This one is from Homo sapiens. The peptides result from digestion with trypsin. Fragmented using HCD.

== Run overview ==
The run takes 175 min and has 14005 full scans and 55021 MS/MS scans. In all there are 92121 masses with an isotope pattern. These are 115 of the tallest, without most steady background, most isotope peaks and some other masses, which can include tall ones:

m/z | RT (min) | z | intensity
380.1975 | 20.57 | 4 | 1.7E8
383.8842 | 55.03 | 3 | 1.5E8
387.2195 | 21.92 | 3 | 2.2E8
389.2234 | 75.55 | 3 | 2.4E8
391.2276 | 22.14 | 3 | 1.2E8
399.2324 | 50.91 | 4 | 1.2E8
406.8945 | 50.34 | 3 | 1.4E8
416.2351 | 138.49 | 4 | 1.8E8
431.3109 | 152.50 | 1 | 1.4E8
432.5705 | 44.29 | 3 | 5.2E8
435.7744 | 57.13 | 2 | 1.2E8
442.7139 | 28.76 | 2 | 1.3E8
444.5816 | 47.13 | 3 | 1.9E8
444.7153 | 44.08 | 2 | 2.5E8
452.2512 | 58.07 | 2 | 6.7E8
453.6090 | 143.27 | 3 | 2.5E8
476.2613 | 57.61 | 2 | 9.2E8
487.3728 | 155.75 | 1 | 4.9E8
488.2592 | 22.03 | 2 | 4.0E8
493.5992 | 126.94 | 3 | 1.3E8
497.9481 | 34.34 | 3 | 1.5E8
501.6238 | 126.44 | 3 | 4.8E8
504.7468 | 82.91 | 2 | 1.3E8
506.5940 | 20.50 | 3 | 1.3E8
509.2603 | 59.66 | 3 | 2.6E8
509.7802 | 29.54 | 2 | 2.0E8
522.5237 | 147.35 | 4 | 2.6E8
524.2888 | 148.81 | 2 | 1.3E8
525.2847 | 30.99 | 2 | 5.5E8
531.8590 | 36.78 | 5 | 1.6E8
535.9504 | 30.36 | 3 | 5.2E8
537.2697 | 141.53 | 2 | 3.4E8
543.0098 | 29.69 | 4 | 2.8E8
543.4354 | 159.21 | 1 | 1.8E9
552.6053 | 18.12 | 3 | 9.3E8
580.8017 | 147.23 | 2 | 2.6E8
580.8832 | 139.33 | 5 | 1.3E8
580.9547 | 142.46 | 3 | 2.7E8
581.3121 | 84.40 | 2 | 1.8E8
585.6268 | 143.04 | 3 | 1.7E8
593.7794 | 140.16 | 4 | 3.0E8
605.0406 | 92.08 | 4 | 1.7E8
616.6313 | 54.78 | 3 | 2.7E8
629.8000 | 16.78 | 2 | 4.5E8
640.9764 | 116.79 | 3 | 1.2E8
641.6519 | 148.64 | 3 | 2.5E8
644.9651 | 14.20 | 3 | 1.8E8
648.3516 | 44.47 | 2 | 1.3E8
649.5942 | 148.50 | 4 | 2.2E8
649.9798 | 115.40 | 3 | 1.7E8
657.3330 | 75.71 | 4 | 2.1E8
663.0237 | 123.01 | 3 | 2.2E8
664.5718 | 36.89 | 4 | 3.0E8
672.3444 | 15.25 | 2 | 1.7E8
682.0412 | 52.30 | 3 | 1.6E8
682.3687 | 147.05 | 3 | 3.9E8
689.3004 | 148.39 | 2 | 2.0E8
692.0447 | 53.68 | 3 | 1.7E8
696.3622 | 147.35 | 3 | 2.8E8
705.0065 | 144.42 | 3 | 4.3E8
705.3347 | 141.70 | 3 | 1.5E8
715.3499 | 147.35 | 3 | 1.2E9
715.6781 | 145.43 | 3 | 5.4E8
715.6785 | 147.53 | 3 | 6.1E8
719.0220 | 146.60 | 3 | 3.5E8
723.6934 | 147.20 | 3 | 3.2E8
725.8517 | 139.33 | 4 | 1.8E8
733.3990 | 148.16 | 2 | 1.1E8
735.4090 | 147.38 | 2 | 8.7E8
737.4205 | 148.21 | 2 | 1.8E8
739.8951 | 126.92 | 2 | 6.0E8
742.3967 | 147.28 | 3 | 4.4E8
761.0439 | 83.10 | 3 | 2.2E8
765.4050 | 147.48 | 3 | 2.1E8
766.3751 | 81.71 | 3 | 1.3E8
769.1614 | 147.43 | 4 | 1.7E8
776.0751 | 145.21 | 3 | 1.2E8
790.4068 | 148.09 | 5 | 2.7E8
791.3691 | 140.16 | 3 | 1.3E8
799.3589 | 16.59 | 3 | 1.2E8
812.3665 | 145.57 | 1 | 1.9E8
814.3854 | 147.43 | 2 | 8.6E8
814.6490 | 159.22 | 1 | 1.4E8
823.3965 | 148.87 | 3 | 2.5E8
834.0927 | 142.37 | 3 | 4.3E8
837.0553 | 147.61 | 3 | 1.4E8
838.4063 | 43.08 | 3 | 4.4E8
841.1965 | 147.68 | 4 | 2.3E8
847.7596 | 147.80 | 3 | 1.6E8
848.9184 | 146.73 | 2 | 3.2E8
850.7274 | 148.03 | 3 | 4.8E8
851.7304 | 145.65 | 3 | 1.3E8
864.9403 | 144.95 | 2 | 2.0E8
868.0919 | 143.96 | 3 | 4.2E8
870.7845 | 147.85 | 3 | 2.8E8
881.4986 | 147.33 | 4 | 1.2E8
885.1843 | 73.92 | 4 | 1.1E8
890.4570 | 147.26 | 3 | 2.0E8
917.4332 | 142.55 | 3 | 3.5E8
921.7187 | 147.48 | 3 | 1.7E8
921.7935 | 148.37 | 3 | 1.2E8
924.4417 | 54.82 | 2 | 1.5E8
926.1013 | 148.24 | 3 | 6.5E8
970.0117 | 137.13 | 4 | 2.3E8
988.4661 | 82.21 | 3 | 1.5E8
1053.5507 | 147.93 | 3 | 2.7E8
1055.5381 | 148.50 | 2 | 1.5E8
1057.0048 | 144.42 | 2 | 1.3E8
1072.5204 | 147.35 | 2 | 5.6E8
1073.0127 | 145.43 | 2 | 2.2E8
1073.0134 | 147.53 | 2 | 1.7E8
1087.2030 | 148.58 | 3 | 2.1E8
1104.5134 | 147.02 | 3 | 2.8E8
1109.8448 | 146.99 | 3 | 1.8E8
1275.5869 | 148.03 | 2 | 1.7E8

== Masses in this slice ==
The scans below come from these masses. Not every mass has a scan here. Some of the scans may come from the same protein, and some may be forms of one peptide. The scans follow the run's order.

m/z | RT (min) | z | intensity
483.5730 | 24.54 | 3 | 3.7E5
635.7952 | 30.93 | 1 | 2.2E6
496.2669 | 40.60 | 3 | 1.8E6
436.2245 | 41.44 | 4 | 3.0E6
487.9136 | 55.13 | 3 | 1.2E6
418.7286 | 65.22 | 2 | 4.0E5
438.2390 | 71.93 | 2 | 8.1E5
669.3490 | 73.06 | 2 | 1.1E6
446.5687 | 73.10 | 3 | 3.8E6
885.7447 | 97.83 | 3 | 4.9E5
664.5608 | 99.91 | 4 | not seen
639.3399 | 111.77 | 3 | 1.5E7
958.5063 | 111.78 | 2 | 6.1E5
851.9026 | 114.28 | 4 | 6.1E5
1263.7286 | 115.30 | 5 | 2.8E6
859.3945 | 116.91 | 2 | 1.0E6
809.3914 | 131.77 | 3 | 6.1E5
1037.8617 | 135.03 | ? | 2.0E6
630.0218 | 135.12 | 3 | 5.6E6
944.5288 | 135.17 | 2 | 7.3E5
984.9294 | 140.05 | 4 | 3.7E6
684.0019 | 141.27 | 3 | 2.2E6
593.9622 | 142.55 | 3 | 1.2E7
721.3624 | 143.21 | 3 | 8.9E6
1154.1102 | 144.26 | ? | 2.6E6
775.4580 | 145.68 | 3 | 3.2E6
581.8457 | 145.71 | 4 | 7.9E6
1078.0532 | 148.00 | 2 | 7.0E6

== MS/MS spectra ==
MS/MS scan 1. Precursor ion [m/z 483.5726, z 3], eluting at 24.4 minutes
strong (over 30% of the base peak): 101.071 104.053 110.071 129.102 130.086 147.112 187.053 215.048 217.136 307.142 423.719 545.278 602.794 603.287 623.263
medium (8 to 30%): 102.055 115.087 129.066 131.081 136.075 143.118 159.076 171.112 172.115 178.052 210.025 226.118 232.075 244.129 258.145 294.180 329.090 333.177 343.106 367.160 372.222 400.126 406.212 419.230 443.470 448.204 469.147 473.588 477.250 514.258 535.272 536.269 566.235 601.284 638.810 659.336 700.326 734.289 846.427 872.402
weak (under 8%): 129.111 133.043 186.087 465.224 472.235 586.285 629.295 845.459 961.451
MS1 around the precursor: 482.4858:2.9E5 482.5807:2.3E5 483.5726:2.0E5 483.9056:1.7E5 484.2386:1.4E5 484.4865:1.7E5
Peaks accounted for:
129.102  y1-H2O
217.136  a2
147.112  y1
602.794  y10(2+)
130.086  y1-NH3
423.719  y7(2+)
104.053  Imm-M
545.278  y9(2+)
603.287  b5
333.177  y3
659.336  y11(2+)
102.055  Imm-E
514.258  int. N(+0.98)LRE
846.427  y7
258.145  y2-H2O
536.269  y9-H2O(2+)
448.204  y4
961.451  y8
Suggested sequence: MIDKN(+0.98)LREDGEK
Probability: 99%

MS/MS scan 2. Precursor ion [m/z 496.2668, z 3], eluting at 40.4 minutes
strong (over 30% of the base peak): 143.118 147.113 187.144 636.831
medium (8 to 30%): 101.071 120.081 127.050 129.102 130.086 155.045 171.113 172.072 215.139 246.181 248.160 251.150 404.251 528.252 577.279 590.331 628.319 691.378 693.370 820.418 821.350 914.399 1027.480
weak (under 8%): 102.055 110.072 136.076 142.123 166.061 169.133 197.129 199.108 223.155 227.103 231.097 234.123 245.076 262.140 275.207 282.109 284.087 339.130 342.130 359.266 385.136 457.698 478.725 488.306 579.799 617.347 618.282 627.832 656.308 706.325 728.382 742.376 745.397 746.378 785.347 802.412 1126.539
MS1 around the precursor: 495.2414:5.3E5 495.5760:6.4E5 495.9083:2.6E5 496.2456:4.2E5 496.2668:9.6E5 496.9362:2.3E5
Peaks accounted for:
187.144  a2
636.831  y11(2+)
147.113  y1
129.102  y1-H2O
130.086  y1-NH3
101.071  Imm-Q
215.139  b2
246.181  y2
693.370  y12(2+)
628.319  y11-NH3(2+)
102.055  Imm-E
745.397  y6
617.347  y5
627.832  y11-H2O(2+)
728.382  y6-NH3
359.266  y3
742.376  b7
488.306  y4
197.129  b2-H2O
Suggested sequence: TIARNADQEELVK
Probability: 99%

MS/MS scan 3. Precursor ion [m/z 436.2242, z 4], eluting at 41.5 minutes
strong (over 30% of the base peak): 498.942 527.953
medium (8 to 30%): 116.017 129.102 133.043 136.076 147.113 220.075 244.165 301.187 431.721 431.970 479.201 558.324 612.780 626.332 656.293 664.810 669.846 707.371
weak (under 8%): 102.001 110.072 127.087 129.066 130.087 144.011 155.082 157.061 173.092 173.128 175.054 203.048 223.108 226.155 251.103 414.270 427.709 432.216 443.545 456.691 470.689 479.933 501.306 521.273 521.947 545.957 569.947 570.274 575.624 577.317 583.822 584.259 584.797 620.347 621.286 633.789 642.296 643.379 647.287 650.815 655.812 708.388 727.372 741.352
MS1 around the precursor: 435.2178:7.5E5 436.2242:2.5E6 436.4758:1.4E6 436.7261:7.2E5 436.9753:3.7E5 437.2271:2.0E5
Peaks accounted for:
527.953  y16(3+)
498.942  y15(3+)
301.187  y3
133.043  a1
479.201  b9-NH3(2+)
558.324  y6
129.102  y1-H2O
664.810  b13(2+)
244.165  y2
147.113  y1
431.721  precursor-H2O(4+)
656.293  b13-NH3(2+)
431.970  precursor-NH3(4+)
612.780  b12-NH3(2+)
220.075  a2
414.270  y4
226.155  y2-H2O
130.087  y1-NH3
127.087  int. GP-CO
621.286  b12(2+)
155.082  int. GP
741.352  b15-NH3(2+)
479.933  y14(3+)
501.306  y5
577.317  y12(2+)
443.545  b13(3+)
Suggested sequence: C(+57.02)SGQRGDRGPIGSIGPK
Probability: 99%

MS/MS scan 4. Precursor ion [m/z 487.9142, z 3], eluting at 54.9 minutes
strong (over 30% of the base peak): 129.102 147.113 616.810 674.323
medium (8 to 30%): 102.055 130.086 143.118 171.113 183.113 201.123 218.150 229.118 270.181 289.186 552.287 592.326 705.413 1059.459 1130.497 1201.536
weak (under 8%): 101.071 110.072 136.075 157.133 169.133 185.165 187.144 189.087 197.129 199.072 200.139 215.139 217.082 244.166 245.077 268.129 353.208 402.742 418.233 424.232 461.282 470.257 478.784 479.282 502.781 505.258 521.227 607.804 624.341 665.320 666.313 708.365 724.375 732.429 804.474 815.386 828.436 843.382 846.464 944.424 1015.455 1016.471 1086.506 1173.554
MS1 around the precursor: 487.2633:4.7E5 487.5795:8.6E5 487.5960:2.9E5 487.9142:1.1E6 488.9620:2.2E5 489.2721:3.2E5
Peaks accounted for: none made
Suggested sequence: not identified

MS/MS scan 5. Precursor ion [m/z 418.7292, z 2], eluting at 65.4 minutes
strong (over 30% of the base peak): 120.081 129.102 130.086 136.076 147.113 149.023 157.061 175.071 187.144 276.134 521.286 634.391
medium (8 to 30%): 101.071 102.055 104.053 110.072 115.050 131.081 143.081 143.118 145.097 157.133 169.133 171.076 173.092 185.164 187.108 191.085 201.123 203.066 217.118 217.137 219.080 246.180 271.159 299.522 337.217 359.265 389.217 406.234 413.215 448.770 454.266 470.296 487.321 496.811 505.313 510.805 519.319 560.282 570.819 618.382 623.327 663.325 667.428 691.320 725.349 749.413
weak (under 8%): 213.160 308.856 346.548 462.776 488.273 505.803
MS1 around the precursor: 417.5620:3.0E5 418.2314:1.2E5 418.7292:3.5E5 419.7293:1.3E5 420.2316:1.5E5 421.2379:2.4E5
Peaks accounted for:
120.081  Imm-F
147.113  y1
129.102  y1-H2O
130.086  y1-NH3
634.391  y5
175.071  a2
203.066  b2
389.217  int. FQI
359.265  y3
246.180  y2
487.321  y4
101.071  Imm-Q
749.413  y6
470.296  y4-NH3
Suggested sequence: SDFQIVK
Probability: 99%

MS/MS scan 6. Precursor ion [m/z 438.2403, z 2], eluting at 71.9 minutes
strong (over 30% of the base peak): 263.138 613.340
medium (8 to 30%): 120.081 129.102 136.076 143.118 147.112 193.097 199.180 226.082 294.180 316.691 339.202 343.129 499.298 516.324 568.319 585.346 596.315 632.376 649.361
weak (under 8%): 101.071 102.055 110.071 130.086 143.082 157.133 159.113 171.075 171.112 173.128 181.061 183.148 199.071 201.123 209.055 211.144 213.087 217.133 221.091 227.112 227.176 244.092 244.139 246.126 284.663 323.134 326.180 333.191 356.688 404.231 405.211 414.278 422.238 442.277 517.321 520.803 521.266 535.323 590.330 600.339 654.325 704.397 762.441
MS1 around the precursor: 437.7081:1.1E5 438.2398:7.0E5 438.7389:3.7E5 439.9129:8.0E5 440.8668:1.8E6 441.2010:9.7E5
Peaks accounted for:
613.340  b6
263.138  y2
585.346  a6
120.081  Imm-F
596.315  b6-NH3
499.298  b5
442.277  b4
227.112  b2-NH3
414.278  a4
244.139  b2
326.180  b3-NH3
Suggested sequence: SRVVGNPF
Probability: 95%

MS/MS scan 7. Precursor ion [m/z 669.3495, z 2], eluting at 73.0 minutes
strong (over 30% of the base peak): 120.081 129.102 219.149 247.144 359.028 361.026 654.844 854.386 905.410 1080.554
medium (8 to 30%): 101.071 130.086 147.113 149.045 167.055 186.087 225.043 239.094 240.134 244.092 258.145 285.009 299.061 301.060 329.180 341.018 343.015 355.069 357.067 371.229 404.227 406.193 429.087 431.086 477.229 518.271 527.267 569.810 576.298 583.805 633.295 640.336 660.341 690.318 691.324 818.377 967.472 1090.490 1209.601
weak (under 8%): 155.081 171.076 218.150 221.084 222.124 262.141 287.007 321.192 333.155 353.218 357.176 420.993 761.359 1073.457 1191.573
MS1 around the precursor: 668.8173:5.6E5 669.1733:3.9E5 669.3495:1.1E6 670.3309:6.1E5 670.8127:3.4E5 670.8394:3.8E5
Peaks accounted for:
129.102  y1-H2O
854.386  y8
1080.554  y10
967.472  y9
240.134  b2-H2O
691.324  y7
1209.601  y11
147.113  y1
477.229  y5
576.298  y6
371.229  b3
406.193  y4
660.341  precursor-H2O(2+)
130.086  y1-NH3
258.145  b2
353.218  b3-H2O
262.141  y2
Suggested sequence: KELLYDVAGSDK
Probability: 99%

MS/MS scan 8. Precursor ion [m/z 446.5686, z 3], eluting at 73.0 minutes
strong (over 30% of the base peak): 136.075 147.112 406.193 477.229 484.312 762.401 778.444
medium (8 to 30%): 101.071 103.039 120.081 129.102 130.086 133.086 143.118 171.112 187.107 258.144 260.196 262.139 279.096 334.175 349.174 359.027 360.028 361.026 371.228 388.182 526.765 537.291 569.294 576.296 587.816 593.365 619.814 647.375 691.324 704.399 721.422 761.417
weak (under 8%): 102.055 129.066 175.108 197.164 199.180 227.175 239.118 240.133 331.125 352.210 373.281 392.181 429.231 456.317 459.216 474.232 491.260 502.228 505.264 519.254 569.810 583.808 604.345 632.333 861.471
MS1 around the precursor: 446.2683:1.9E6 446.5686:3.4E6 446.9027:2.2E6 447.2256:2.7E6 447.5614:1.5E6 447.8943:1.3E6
The same neutral mass as scan 7, in a different charge state and at about the same time. Recurring here: that scan's b2, b3, y1, y2, y4, y5, y6 and y7.
Peaks accounted for:
477.229  y5
762.401  b6
136.075  Imm-Y
406.193  y4
147.112  y1
484.312  b4
129.102  y1-H2O
130.086  y1-NH3
171.112  int. VA
262.139  y2
576.296  y6
691.324  y7
279.096  int. YD
101.071  int. AG-CO
371.228  b3
143.118  int. VA-CO
349.174  y3
258.144  b2
647.375  b5
388.182  y4-H2O
861.471  b7
239.118  y5(2+)
331.125  int. AGSD
456.317  a4
199.180  int. LL-CO
240.133  b2-H2O
505.264  int. LLYD
129.066  int. AG
459.216  y5-H2O
102.055  Imm-E
227.175  int. LL
392.181  int. LYD
Suggested sequence: KELLYDVAGSDK
Probability: 99%

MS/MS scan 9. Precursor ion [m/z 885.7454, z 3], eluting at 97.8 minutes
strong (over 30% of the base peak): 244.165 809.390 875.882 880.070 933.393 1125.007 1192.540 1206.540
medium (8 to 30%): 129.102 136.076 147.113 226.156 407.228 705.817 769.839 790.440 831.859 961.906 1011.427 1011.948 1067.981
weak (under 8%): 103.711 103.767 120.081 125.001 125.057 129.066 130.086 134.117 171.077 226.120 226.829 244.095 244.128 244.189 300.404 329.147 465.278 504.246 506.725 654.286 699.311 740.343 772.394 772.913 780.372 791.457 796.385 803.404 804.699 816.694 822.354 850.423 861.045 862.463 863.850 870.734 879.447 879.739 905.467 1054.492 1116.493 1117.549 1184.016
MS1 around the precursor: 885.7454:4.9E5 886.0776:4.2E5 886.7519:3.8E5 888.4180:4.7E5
Peaks accounted for:
933.393  b15(2+)
244.165  y2
1125.007  b19(2+)
875.882  b14(2+)
1206.540  b20(2+)
809.390  y20(3+)
880.070  precursor-NH3(3+)
136.076  Imm-Y
790.440  y7
129.102  y1-H2O
1067.981  b18(2+)
1011.427  b17(2+)
147.113  y1
407.228  y3
961.906  b16(2+)
226.156  y2-H2O
705.817  b11(2+)
769.839  b12(2+)
905.467  y8
1117.549  y10
130.086  y1-NH3
1116.493  b19-NH3(2+)
879.739  precursor-H2O(3+)
329.147  b3
504.246  y4-NH3
226.120  int. QP
Suggested sequence: NDVC(+57.02)RPGRYYEQPDN(+0.98)GVLNYPK
Probability: 99%

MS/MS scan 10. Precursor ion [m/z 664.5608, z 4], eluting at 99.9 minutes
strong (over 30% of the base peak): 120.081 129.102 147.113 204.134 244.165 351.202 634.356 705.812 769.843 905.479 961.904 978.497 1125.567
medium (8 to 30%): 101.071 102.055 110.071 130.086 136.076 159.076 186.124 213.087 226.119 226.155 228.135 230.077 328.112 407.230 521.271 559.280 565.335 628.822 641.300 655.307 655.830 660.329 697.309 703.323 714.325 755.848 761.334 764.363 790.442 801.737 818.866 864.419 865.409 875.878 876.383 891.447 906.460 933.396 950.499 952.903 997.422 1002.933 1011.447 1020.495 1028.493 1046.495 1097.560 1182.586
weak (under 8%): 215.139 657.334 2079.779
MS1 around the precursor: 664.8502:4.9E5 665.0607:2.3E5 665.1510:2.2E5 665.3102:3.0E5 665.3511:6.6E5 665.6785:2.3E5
Same neutral mass as scan 9, in a different charge state, but 2 min later. Shared peaks include that scan's b15(2+), b16(2+), b17(2+), y1, y2, y3, y7 and y8.
Peaks accounted for:
769.843  b12(2+)
634.356  y5
705.812  b11(2+)
129.102  y1-H2O
244.165  y2
961.904  b16(2+)
147.113  y1
905.479  y8
790.442  y7
213.087  int. PD
130.086  y1-NH3
521.271  y4
876.383  b14(2+)+i
328.112  int. PDN(+0.98)
761.334  b12-NH3(2+)
136.076  Imm-Y
559.280  y10(2+)
101.071  Imm-Q
228.135  int. LN
933.396  b15(2+)
230.077  b2
407.230  y3
952.903  b16-H2O(2+)
875.878  b14(2+)
1020.495  y9
697.309  b11-NH3(2+)
226.119  int. QP
641.300  b10(2+)
102.055  Imm-E
226.155  y2-H2O
1002.933  b17-NH3(2+)
1011.447  b17(2+)
Suggested sequence: NDVC(+57.02)RPGRYYEQPDN(+0.98)GVLNYPK
Probability: 98%

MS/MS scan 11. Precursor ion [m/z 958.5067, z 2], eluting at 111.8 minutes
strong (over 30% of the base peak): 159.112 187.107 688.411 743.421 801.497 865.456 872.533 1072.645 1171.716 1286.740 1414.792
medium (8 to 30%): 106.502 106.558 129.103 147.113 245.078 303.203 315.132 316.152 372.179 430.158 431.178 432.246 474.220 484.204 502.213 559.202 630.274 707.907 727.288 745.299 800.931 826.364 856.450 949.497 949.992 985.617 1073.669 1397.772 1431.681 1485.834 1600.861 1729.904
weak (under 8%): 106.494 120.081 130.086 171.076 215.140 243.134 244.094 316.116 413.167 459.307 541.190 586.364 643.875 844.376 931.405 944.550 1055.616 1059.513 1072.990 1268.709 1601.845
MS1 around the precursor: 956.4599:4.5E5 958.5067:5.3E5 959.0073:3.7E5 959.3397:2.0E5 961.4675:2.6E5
Peaks accounted for:
1072.645  y10
1286.740  y12
743.421  y14(2+)
1171.716  y11
872.533  y8
688.411  y6
159.112  a2
187.107  b2
865.456  y16(2+)
801.497  y7
1414.792  y13
985.617  y9
949.992  precursor-NH3(2+)
745.299  b7
431.178  b4
800.931  y15(2+)
484.204  b5-H2O
949.497  precursor-H2O(2+)
502.213  b5
727.288  b7-H2O
1485.834  y14
245.078  int. ED
147.113  y1
315.132  int. DAQ
1600.861  y15
707.907  y13(2+)
316.152  b3
430.158  int. DAQD
129.103  y1-H2O
630.274  b6
474.220  a5
856.450  y16-H2O(2+)
826.364  b8-H2O
1397.772  y13-NH3
1729.904  y16
303.203  y3
413.167  b4-H2O
244.094  int. QD
1055.616  y10-NH3
586.364  y11(2+)
130.086  y1-NH3
316.116  int. EDA
844.376  b8
459.307  y4
1268.709  y12-H2O
931.405  b9
643.875  y12(2+)
215.140  int. LT
Suggested sequence: SVEDAQDVSLALTQRGVK
Probability: 99%

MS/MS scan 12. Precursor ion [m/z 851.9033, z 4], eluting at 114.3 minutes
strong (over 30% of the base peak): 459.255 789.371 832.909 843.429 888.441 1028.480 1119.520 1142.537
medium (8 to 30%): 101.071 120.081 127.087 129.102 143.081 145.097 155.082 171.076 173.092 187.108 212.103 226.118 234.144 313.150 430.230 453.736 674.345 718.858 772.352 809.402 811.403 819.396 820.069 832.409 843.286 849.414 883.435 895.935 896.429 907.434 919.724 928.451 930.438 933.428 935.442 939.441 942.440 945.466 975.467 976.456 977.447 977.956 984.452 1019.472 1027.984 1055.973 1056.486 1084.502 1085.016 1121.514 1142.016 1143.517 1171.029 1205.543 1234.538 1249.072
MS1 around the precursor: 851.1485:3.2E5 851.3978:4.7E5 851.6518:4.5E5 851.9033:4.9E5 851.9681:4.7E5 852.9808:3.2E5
Peaks accounted for: none made
Suggested sequence: no reliable match

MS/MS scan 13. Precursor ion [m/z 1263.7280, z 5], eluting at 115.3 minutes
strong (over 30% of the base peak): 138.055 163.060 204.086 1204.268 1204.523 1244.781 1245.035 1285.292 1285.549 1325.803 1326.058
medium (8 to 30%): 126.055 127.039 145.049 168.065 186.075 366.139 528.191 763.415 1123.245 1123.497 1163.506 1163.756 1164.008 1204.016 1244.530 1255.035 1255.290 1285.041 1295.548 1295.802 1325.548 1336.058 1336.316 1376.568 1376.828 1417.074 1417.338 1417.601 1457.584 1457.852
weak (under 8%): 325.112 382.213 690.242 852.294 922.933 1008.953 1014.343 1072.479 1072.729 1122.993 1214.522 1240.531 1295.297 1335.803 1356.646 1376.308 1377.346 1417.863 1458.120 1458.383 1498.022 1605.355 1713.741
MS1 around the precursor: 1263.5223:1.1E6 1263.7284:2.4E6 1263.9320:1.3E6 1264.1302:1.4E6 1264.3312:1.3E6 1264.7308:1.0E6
Peaks accounted for: none made
Suggested sequence: unidentified

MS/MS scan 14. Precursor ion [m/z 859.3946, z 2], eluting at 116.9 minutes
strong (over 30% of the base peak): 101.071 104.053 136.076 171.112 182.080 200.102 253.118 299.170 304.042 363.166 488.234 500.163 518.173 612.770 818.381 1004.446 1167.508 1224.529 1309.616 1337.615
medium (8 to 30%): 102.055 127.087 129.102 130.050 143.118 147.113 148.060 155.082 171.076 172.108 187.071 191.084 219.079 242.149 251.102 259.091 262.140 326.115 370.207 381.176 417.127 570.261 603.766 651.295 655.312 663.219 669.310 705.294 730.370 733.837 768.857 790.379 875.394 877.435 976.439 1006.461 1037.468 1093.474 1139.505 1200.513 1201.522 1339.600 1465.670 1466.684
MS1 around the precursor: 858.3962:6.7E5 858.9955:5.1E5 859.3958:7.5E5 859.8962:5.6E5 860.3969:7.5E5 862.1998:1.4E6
Peaks accounted for:
182.080  y1
1224.529  b12
1004.446  b10
136.076  Imm-Y
1337.615  b13
363.166  y3-H2O
1309.616  a13
101.071  Imm-Q
1167.508  b11
612.770  b12(2+)
818.381  b8
299.170  int. GLQ
253.118  y2
200.102  int. QA
104.053  Imm-M
171.112  int. LG
143.118  int. LG-CO
381.176  y3
242.149  int. LQ
768.857  b15(2+)
669.310  b13(2+)
1466.684  b14+i
1465.670  b14
603.766  b12-H2O(2+)
875.394  b9
219.079  b2
102.055  Imm-E
187.071  int. GE
172.108  int. QA-CO
705.294  b7
1139.505  a11
191.084  a2
370.207  int. GLQA
Suggested sequence: MSGSGRELGEYGLQAY
Probability: 99%

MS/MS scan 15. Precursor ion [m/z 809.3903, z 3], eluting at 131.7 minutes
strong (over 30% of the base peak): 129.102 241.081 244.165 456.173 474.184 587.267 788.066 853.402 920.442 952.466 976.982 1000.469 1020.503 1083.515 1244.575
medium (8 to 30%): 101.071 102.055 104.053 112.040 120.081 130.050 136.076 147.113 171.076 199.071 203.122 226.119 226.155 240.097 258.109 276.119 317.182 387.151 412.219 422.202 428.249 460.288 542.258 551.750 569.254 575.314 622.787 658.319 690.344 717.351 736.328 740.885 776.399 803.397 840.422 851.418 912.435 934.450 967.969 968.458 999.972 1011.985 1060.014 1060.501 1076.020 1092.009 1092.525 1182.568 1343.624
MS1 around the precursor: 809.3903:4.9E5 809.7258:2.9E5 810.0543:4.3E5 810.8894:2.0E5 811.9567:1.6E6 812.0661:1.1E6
Peaks accounted for:
1020.503  y18(2+)
920.442  y16(2+)
853.402  y7
129.102  y1-H2O
1083.515  y9
976.982  y17(2+)
456.173  b4-H2O
241.081  b2-H2O
952.466  y8
474.184  b4
1244.575  b11
587.267  b5
102.055  a1
240.097  int. EQ-H2O
130.050  b1
569.254  b5-H2O
147.113  y1
1343.624  b12
575.314  y5
258.109  int. EQ
136.076  Imm-Y
934.450  y8-H2O
840.422  y15(2+)
1182.568  y10
622.787  b11(2+)
460.288  y4
387.151  b3
967.969  y17-H2O(2+)
104.053  Imm-M
1011.985  y18-NH3(2+)
1076.020  y19-NH3(2+)
101.071  Imm-Q
690.344  y6
740.885  y13(2+)
776.399  y14(2+)
551.750  b9(2+)
542.258  y9(2+)
Suggested sequence: (+42.01)-SEQSIC(+57.02)QARAAVMVYDDANKK
Probability: 90%

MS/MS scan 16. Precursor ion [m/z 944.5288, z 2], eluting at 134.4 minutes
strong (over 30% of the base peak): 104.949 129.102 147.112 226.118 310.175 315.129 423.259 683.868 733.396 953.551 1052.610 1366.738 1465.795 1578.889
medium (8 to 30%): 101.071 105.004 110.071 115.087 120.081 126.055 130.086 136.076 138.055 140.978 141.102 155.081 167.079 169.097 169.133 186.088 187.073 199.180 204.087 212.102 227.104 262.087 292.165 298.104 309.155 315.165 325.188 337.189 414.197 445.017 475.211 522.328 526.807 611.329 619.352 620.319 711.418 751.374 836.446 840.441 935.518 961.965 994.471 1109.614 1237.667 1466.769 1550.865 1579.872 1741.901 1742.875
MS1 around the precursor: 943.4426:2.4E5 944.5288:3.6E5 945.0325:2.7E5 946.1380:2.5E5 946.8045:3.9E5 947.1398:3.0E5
Peaks accounted for:
310.175  y2
683.868  b12(2+)
1052.610  b9
1578.889  b14
129.102  y1-H2O
423.259  y3
147.112  y1
1366.738  b12
1465.795  b13
953.551  b8
315.129  int. GQE
733.396  b13(2+)
130.086  y1-NH3
522.328  y4
186.088  int. GQ
619.352  b11(2+)
526.807  b9(2+)
836.446  y7
136.076  Imm-Y
1237.667  b11
935.518  y8
101.071  Imm-Q
840.441  b7
414.197  int. VGQE
1109.614  b10
199.180  a2
711.418  b6
292.165  y2-H2O
Suggested sequence: IIQRAEELVGQEVLYK
Probability: 99%

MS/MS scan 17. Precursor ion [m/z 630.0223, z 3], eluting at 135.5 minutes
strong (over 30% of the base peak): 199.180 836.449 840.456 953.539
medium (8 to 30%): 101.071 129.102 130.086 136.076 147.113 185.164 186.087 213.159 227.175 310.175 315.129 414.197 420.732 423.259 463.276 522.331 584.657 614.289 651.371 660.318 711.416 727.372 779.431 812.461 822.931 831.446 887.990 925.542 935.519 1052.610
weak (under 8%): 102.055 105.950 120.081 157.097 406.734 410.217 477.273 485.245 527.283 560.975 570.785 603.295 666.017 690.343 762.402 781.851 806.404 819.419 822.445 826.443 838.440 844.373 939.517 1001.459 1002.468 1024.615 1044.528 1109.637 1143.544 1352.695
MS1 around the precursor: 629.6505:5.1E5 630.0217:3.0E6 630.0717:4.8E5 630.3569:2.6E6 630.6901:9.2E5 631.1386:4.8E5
Same neutral mass as scan 16, in a different charge state. Shared peaks include scan 16's b9, b10, y1, y2, y3, y4, y7 and y8.
Peaks accounted for:
840.456  b7
836.449  y7
953.539  b8
199.180  a2
310.175  y2
935.519  y8
831.446  y14(2+)
423.259  y3
185.164  int. LV-CO
420.732  b7(2+)
147.113  y1
129.102  y1-H2O
651.371  y5
213.159  int. LV
315.129  int. GQE
414.197  int. VGQE
227.175  b2
130.086  y1-NH3
522.331  y4
711.416  b6
1052.610  b9
186.087  int. GQ
779.431  y6
925.542  a8
101.071  Imm-Q
887.990  y15(2+)
812.461  a7
822.931  y14-NH3(2+)
136.076  Imm-Y
102.055  Imm-E
762.402  y6-NH3
819.419  y7-NH3
822.445  b7-H2O
485.245  int. QRAE
477.273  b8(2+)
1024.615  a9
410.217  y7-NH3(2+)
157.097  int. VG
1109.637  b10
Suggested sequence: IIQRAEELVGQEVLYK
Probability: 99%

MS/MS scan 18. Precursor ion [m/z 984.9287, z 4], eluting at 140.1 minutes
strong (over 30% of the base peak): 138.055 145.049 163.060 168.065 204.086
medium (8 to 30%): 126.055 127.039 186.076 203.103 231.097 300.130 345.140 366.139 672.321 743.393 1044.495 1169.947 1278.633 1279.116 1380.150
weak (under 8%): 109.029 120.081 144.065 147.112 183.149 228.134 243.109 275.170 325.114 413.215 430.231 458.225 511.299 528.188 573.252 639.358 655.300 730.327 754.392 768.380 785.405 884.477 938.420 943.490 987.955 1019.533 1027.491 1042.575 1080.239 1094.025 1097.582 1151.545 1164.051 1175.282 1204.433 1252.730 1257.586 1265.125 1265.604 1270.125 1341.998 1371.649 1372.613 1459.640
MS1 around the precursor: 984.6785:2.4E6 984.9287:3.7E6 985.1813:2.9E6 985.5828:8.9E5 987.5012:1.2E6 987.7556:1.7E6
Peaks accounted for: none made
Suggested sequence: none found

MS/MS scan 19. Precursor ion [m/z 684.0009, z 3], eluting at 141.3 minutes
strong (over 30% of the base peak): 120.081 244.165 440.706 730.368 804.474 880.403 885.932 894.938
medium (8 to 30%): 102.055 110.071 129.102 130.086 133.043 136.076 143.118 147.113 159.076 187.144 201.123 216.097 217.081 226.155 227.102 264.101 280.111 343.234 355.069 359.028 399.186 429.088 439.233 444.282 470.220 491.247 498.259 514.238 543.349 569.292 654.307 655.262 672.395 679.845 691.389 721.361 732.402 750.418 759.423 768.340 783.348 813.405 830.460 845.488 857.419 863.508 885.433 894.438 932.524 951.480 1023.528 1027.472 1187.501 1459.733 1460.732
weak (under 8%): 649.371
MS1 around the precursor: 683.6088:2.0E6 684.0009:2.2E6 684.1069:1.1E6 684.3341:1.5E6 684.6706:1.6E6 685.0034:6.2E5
Peaks accounted for:
880.403  y8
120.081  Imm-F
440.706  y8(2+)
894.938  b16(2+)
885.932  b16-H2O(2+)
133.043  Imm-C(cam)
129.102  y1-H2O
732.402  b7-H2O
1027.472  y9
147.113  y1
654.307  y6
750.418  b7
491.247  y5
845.488  b8-H2O
439.233  b4
1187.501  y10
1023.528  b9
783.348  y7
863.508  b8
227.102  int. PE
136.076  Imm-Y
187.144  a2
102.055  Imm-E
110.071  Imm-H
159.076  int. TG
514.238  y9(2+)
130.086  y1-NH3
649.371  b6
Suggested sequence: ITHSPLTIC(+57.02)FPEYTGAN(+0.98)K
Probability: 95%

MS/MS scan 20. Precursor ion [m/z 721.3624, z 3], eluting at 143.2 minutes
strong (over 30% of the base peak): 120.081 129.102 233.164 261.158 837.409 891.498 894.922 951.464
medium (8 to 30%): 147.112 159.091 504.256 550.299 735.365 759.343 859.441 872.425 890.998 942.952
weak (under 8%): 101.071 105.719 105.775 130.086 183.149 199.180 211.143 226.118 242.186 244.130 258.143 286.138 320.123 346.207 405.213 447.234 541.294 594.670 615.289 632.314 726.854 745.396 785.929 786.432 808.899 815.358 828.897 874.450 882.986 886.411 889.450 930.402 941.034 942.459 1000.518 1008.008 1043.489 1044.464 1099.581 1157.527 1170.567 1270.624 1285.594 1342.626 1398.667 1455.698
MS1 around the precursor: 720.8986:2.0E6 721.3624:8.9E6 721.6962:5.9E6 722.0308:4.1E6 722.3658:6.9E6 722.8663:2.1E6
Peaks accounted for:
233.164  a2
120.081  Imm-F
261.158  b2
951.464  b16(2+)
894.922  y15(2+)
837.409  y14(2+)
129.102  y1-H2O
735.365  y12(2+)
504.256  y4
147.112  y1
159.091  Imm-W
942.952  b16-NH3(2+)
859.441  y7
886.411  y15-NH3(2+)
1008.008  y17(2+)
828.897  y14-NH3(2+)
632.314  y5
447.234  y3
130.086  y1-NH3
726.854  y12-NH3(2+)
286.138  int. IDG
101.071  Imm-Q
244.130  y2-NH3
942.459  b16-H2O(2+)
615.289  y5-NH3
808.899  y13(2+)
320.123  int. DGF
745.396  y6
Suggested sequence: FLIDGFPRNQDNLQGWNK
Probability: 99%

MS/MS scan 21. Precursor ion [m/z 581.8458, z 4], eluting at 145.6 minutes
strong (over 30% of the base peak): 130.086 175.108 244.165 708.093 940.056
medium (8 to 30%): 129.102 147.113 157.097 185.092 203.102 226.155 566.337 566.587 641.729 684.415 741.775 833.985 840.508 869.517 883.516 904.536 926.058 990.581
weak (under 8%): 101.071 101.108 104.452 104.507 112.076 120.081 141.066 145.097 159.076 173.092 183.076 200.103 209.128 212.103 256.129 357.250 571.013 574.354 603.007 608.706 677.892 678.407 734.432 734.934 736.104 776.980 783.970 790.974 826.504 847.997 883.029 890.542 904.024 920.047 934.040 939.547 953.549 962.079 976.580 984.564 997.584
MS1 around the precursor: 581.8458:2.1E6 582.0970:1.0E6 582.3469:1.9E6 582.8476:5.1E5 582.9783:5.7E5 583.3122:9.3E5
Peaks accounted for:
244.165  y2
130.086  y1-NH3
708.093  y18(3+)
175.108  a2
226.155  y2-H2O
203.102  b2
129.102  y1-H2O
185.092  b2-H2O
147.113  y1
684.415  y17(3+)
741.775  y19(3+)
641.729  y16(3+)
256.129  b3-H2O
608.706  y15(3+)
200.103  int. AQ
120.081  Imm-F
145.097  int. TA-CO
357.250  y3
101.071  Imm-Q
984.564  b17(2+)
101.108  Imm-K
571.013  y14(3+)
173.092  int. TA
Suggested sequence: TTAQVLIRFPMQRNLVVIPK
Probability: 90%

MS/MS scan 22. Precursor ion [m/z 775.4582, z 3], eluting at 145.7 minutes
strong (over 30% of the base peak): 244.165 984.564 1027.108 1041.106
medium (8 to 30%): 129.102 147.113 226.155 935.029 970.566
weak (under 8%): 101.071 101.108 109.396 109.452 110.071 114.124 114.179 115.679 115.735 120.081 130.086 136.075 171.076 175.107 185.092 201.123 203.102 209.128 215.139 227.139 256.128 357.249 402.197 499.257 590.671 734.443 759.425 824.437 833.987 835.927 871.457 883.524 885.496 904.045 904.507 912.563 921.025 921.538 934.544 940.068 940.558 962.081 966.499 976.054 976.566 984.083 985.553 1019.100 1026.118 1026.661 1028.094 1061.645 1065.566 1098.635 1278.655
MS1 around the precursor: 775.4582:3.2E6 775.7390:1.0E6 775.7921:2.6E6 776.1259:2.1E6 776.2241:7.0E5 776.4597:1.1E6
Same neutral mass as scan 21, in a different charge state and at about the same time. The peaks in common include that scan's b2, b17(2+), y1, y2 and y3.
Peaks accounted for:
244.165  y2
1041.106  b18(2+)
984.564  b17(2+)
129.102  y1-H2O
226.155  y2-H2O
147.113  y1
935.029  b16(2+)
120.081  Imm-F
130.086  y1-NH3
203.102  b2
1061.645  y18(2+)
357.249  y3
885.496  b15(2+)
175.107  a2
912.563  y15(2+)
962.081  y16(2+)
185.092  b2-H2O
256.128  b3-H2O
101.108  Imm-K
402.197  b4
101.071  Imm-Q
976.054  b17-NH3(2+)
1026.118  y17(2+)
227.139  y2-NH3
904.045  y15-NH3(2+)
Suggested sequence: TTAQVLIRFPMQRNLVVIPK
Probability: 99%

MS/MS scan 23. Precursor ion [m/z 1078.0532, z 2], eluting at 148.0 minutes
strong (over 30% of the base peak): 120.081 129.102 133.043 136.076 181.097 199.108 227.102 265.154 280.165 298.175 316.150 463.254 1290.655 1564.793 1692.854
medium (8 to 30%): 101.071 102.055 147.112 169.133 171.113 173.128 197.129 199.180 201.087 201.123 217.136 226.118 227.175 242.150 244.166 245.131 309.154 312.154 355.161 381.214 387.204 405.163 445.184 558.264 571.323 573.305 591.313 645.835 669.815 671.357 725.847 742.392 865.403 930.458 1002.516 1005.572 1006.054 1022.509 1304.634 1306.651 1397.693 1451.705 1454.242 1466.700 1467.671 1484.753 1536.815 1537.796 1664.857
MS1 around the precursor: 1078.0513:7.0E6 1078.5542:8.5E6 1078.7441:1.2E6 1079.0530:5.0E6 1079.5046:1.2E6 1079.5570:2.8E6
Peaks accounted for:
463.254  y4
1692.854  b16
280.165  int. PTV-H2O
133.043  Imm-C(cam)
1564.793  b15
298.175  int. PTV
136.076  Imm-Y
265.154  y2
120.081  Imm-F
1664.857  a16
573.305  y5-H2O
101.071  Imm-Q
199.180  a2
1451.705  b14
742.392  b8
591.313  y5
1304.634  b13
227.175  b2
1484.753  y13
558.264  b6
387.204  b3
242.150  int. GIA
671.357  b7
Suggested sequence: LLC(+57.02)GGGIAADRGYFIQPTVF
Probability: 99%

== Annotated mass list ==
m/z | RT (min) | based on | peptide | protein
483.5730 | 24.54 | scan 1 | MIDKN(+0.98)LREDGEK | GNAI2
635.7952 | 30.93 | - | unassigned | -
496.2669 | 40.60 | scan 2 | TIARNADQEELVK | COL6A3
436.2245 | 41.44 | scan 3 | C(+57.02)SGQRGDRGPIGSIGPK | COL6A3
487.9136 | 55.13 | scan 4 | unassigned | -
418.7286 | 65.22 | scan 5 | SDFQIVK | ACYP1
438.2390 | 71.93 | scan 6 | SRVVGNPF | ALDH2
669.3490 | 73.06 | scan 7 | KELLYDVAGSDK | PLAAT3
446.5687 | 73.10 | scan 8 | KELLYDVAGSDK | PLAAT3
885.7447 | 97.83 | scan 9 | NDVC(+57.02)RPGRYYEQPDN(+0.98)GVLNYPK | ATP1B2
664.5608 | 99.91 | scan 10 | NDVC(+57.02)RPGRYYEQPDN(+0.98)GVLNYPK | ATP1B2
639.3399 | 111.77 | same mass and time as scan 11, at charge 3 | SVEDAQDVSLALTQRGVK | COL6A3
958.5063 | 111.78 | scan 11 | SVEDAQDVSLALTQRGVK | COL6A3
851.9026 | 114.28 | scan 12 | unassigned | -
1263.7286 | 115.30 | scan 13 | unassigned | -
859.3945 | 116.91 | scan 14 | MSGSGRELGEYGLQAY | ALDH2
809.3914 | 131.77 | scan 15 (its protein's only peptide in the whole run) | (+42.01)-SEQSIC(+57.02)QARAAVMVYDDANKK | ENAH (rests on one peptide)
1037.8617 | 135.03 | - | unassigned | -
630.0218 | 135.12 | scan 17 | IIQRAEELVGQEVLYK | PLAAT3
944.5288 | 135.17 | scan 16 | IIQRAEELVGQEVLYK | PLAAT3
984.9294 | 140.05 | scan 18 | unassigned | -
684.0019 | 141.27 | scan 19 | ITHSPLTIC(+57.02)FPEYTGAN(+0.98)K | GNAI2
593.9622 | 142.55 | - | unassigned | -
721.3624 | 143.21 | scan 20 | FLIDGFPRNQDNLQGWNK | CMPK1
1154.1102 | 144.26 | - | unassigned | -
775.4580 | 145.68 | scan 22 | TTAQVLIRFPMQRNLVVIPK | AKR1B1
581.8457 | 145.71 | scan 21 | TTAQVLIRFPMQRNLVVIPK | AKR1B1
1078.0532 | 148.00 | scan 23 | LLC(+57.02)GGGIAADRGYFIQPTVF | ALDH2

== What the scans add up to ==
- Scans 1 and 19: 2 peptides of Guanine nucleotide-binding protein G(i) subunit alpha-2 (GNAI2, P04899). These scans cover residues 18-29 and 279-296 of its 355 residues.
- Scans 2, 3 and 11: 3 peptides of Collagen alpha-3(VI) chain (COL6A3, P12111). These scans cover residues 1368-1380, 1755-1772 and 2036-2052 of its 3177 residues.
- Scans 6, 14 and 23: 3 peptides of Aldehyde dehydrogenase, mitochondrial (ALDH2, P05091). These scans cover residues 345-352, 384-403 and 487-502 of its 517 residues.
- Scans 7, 8, 16 and 17: 2 peptides of Phospholipase A and acyltransferase 3 (PLAAT3, P53816). These scans cover residues 62-73 and 92-107 of its 162 residues.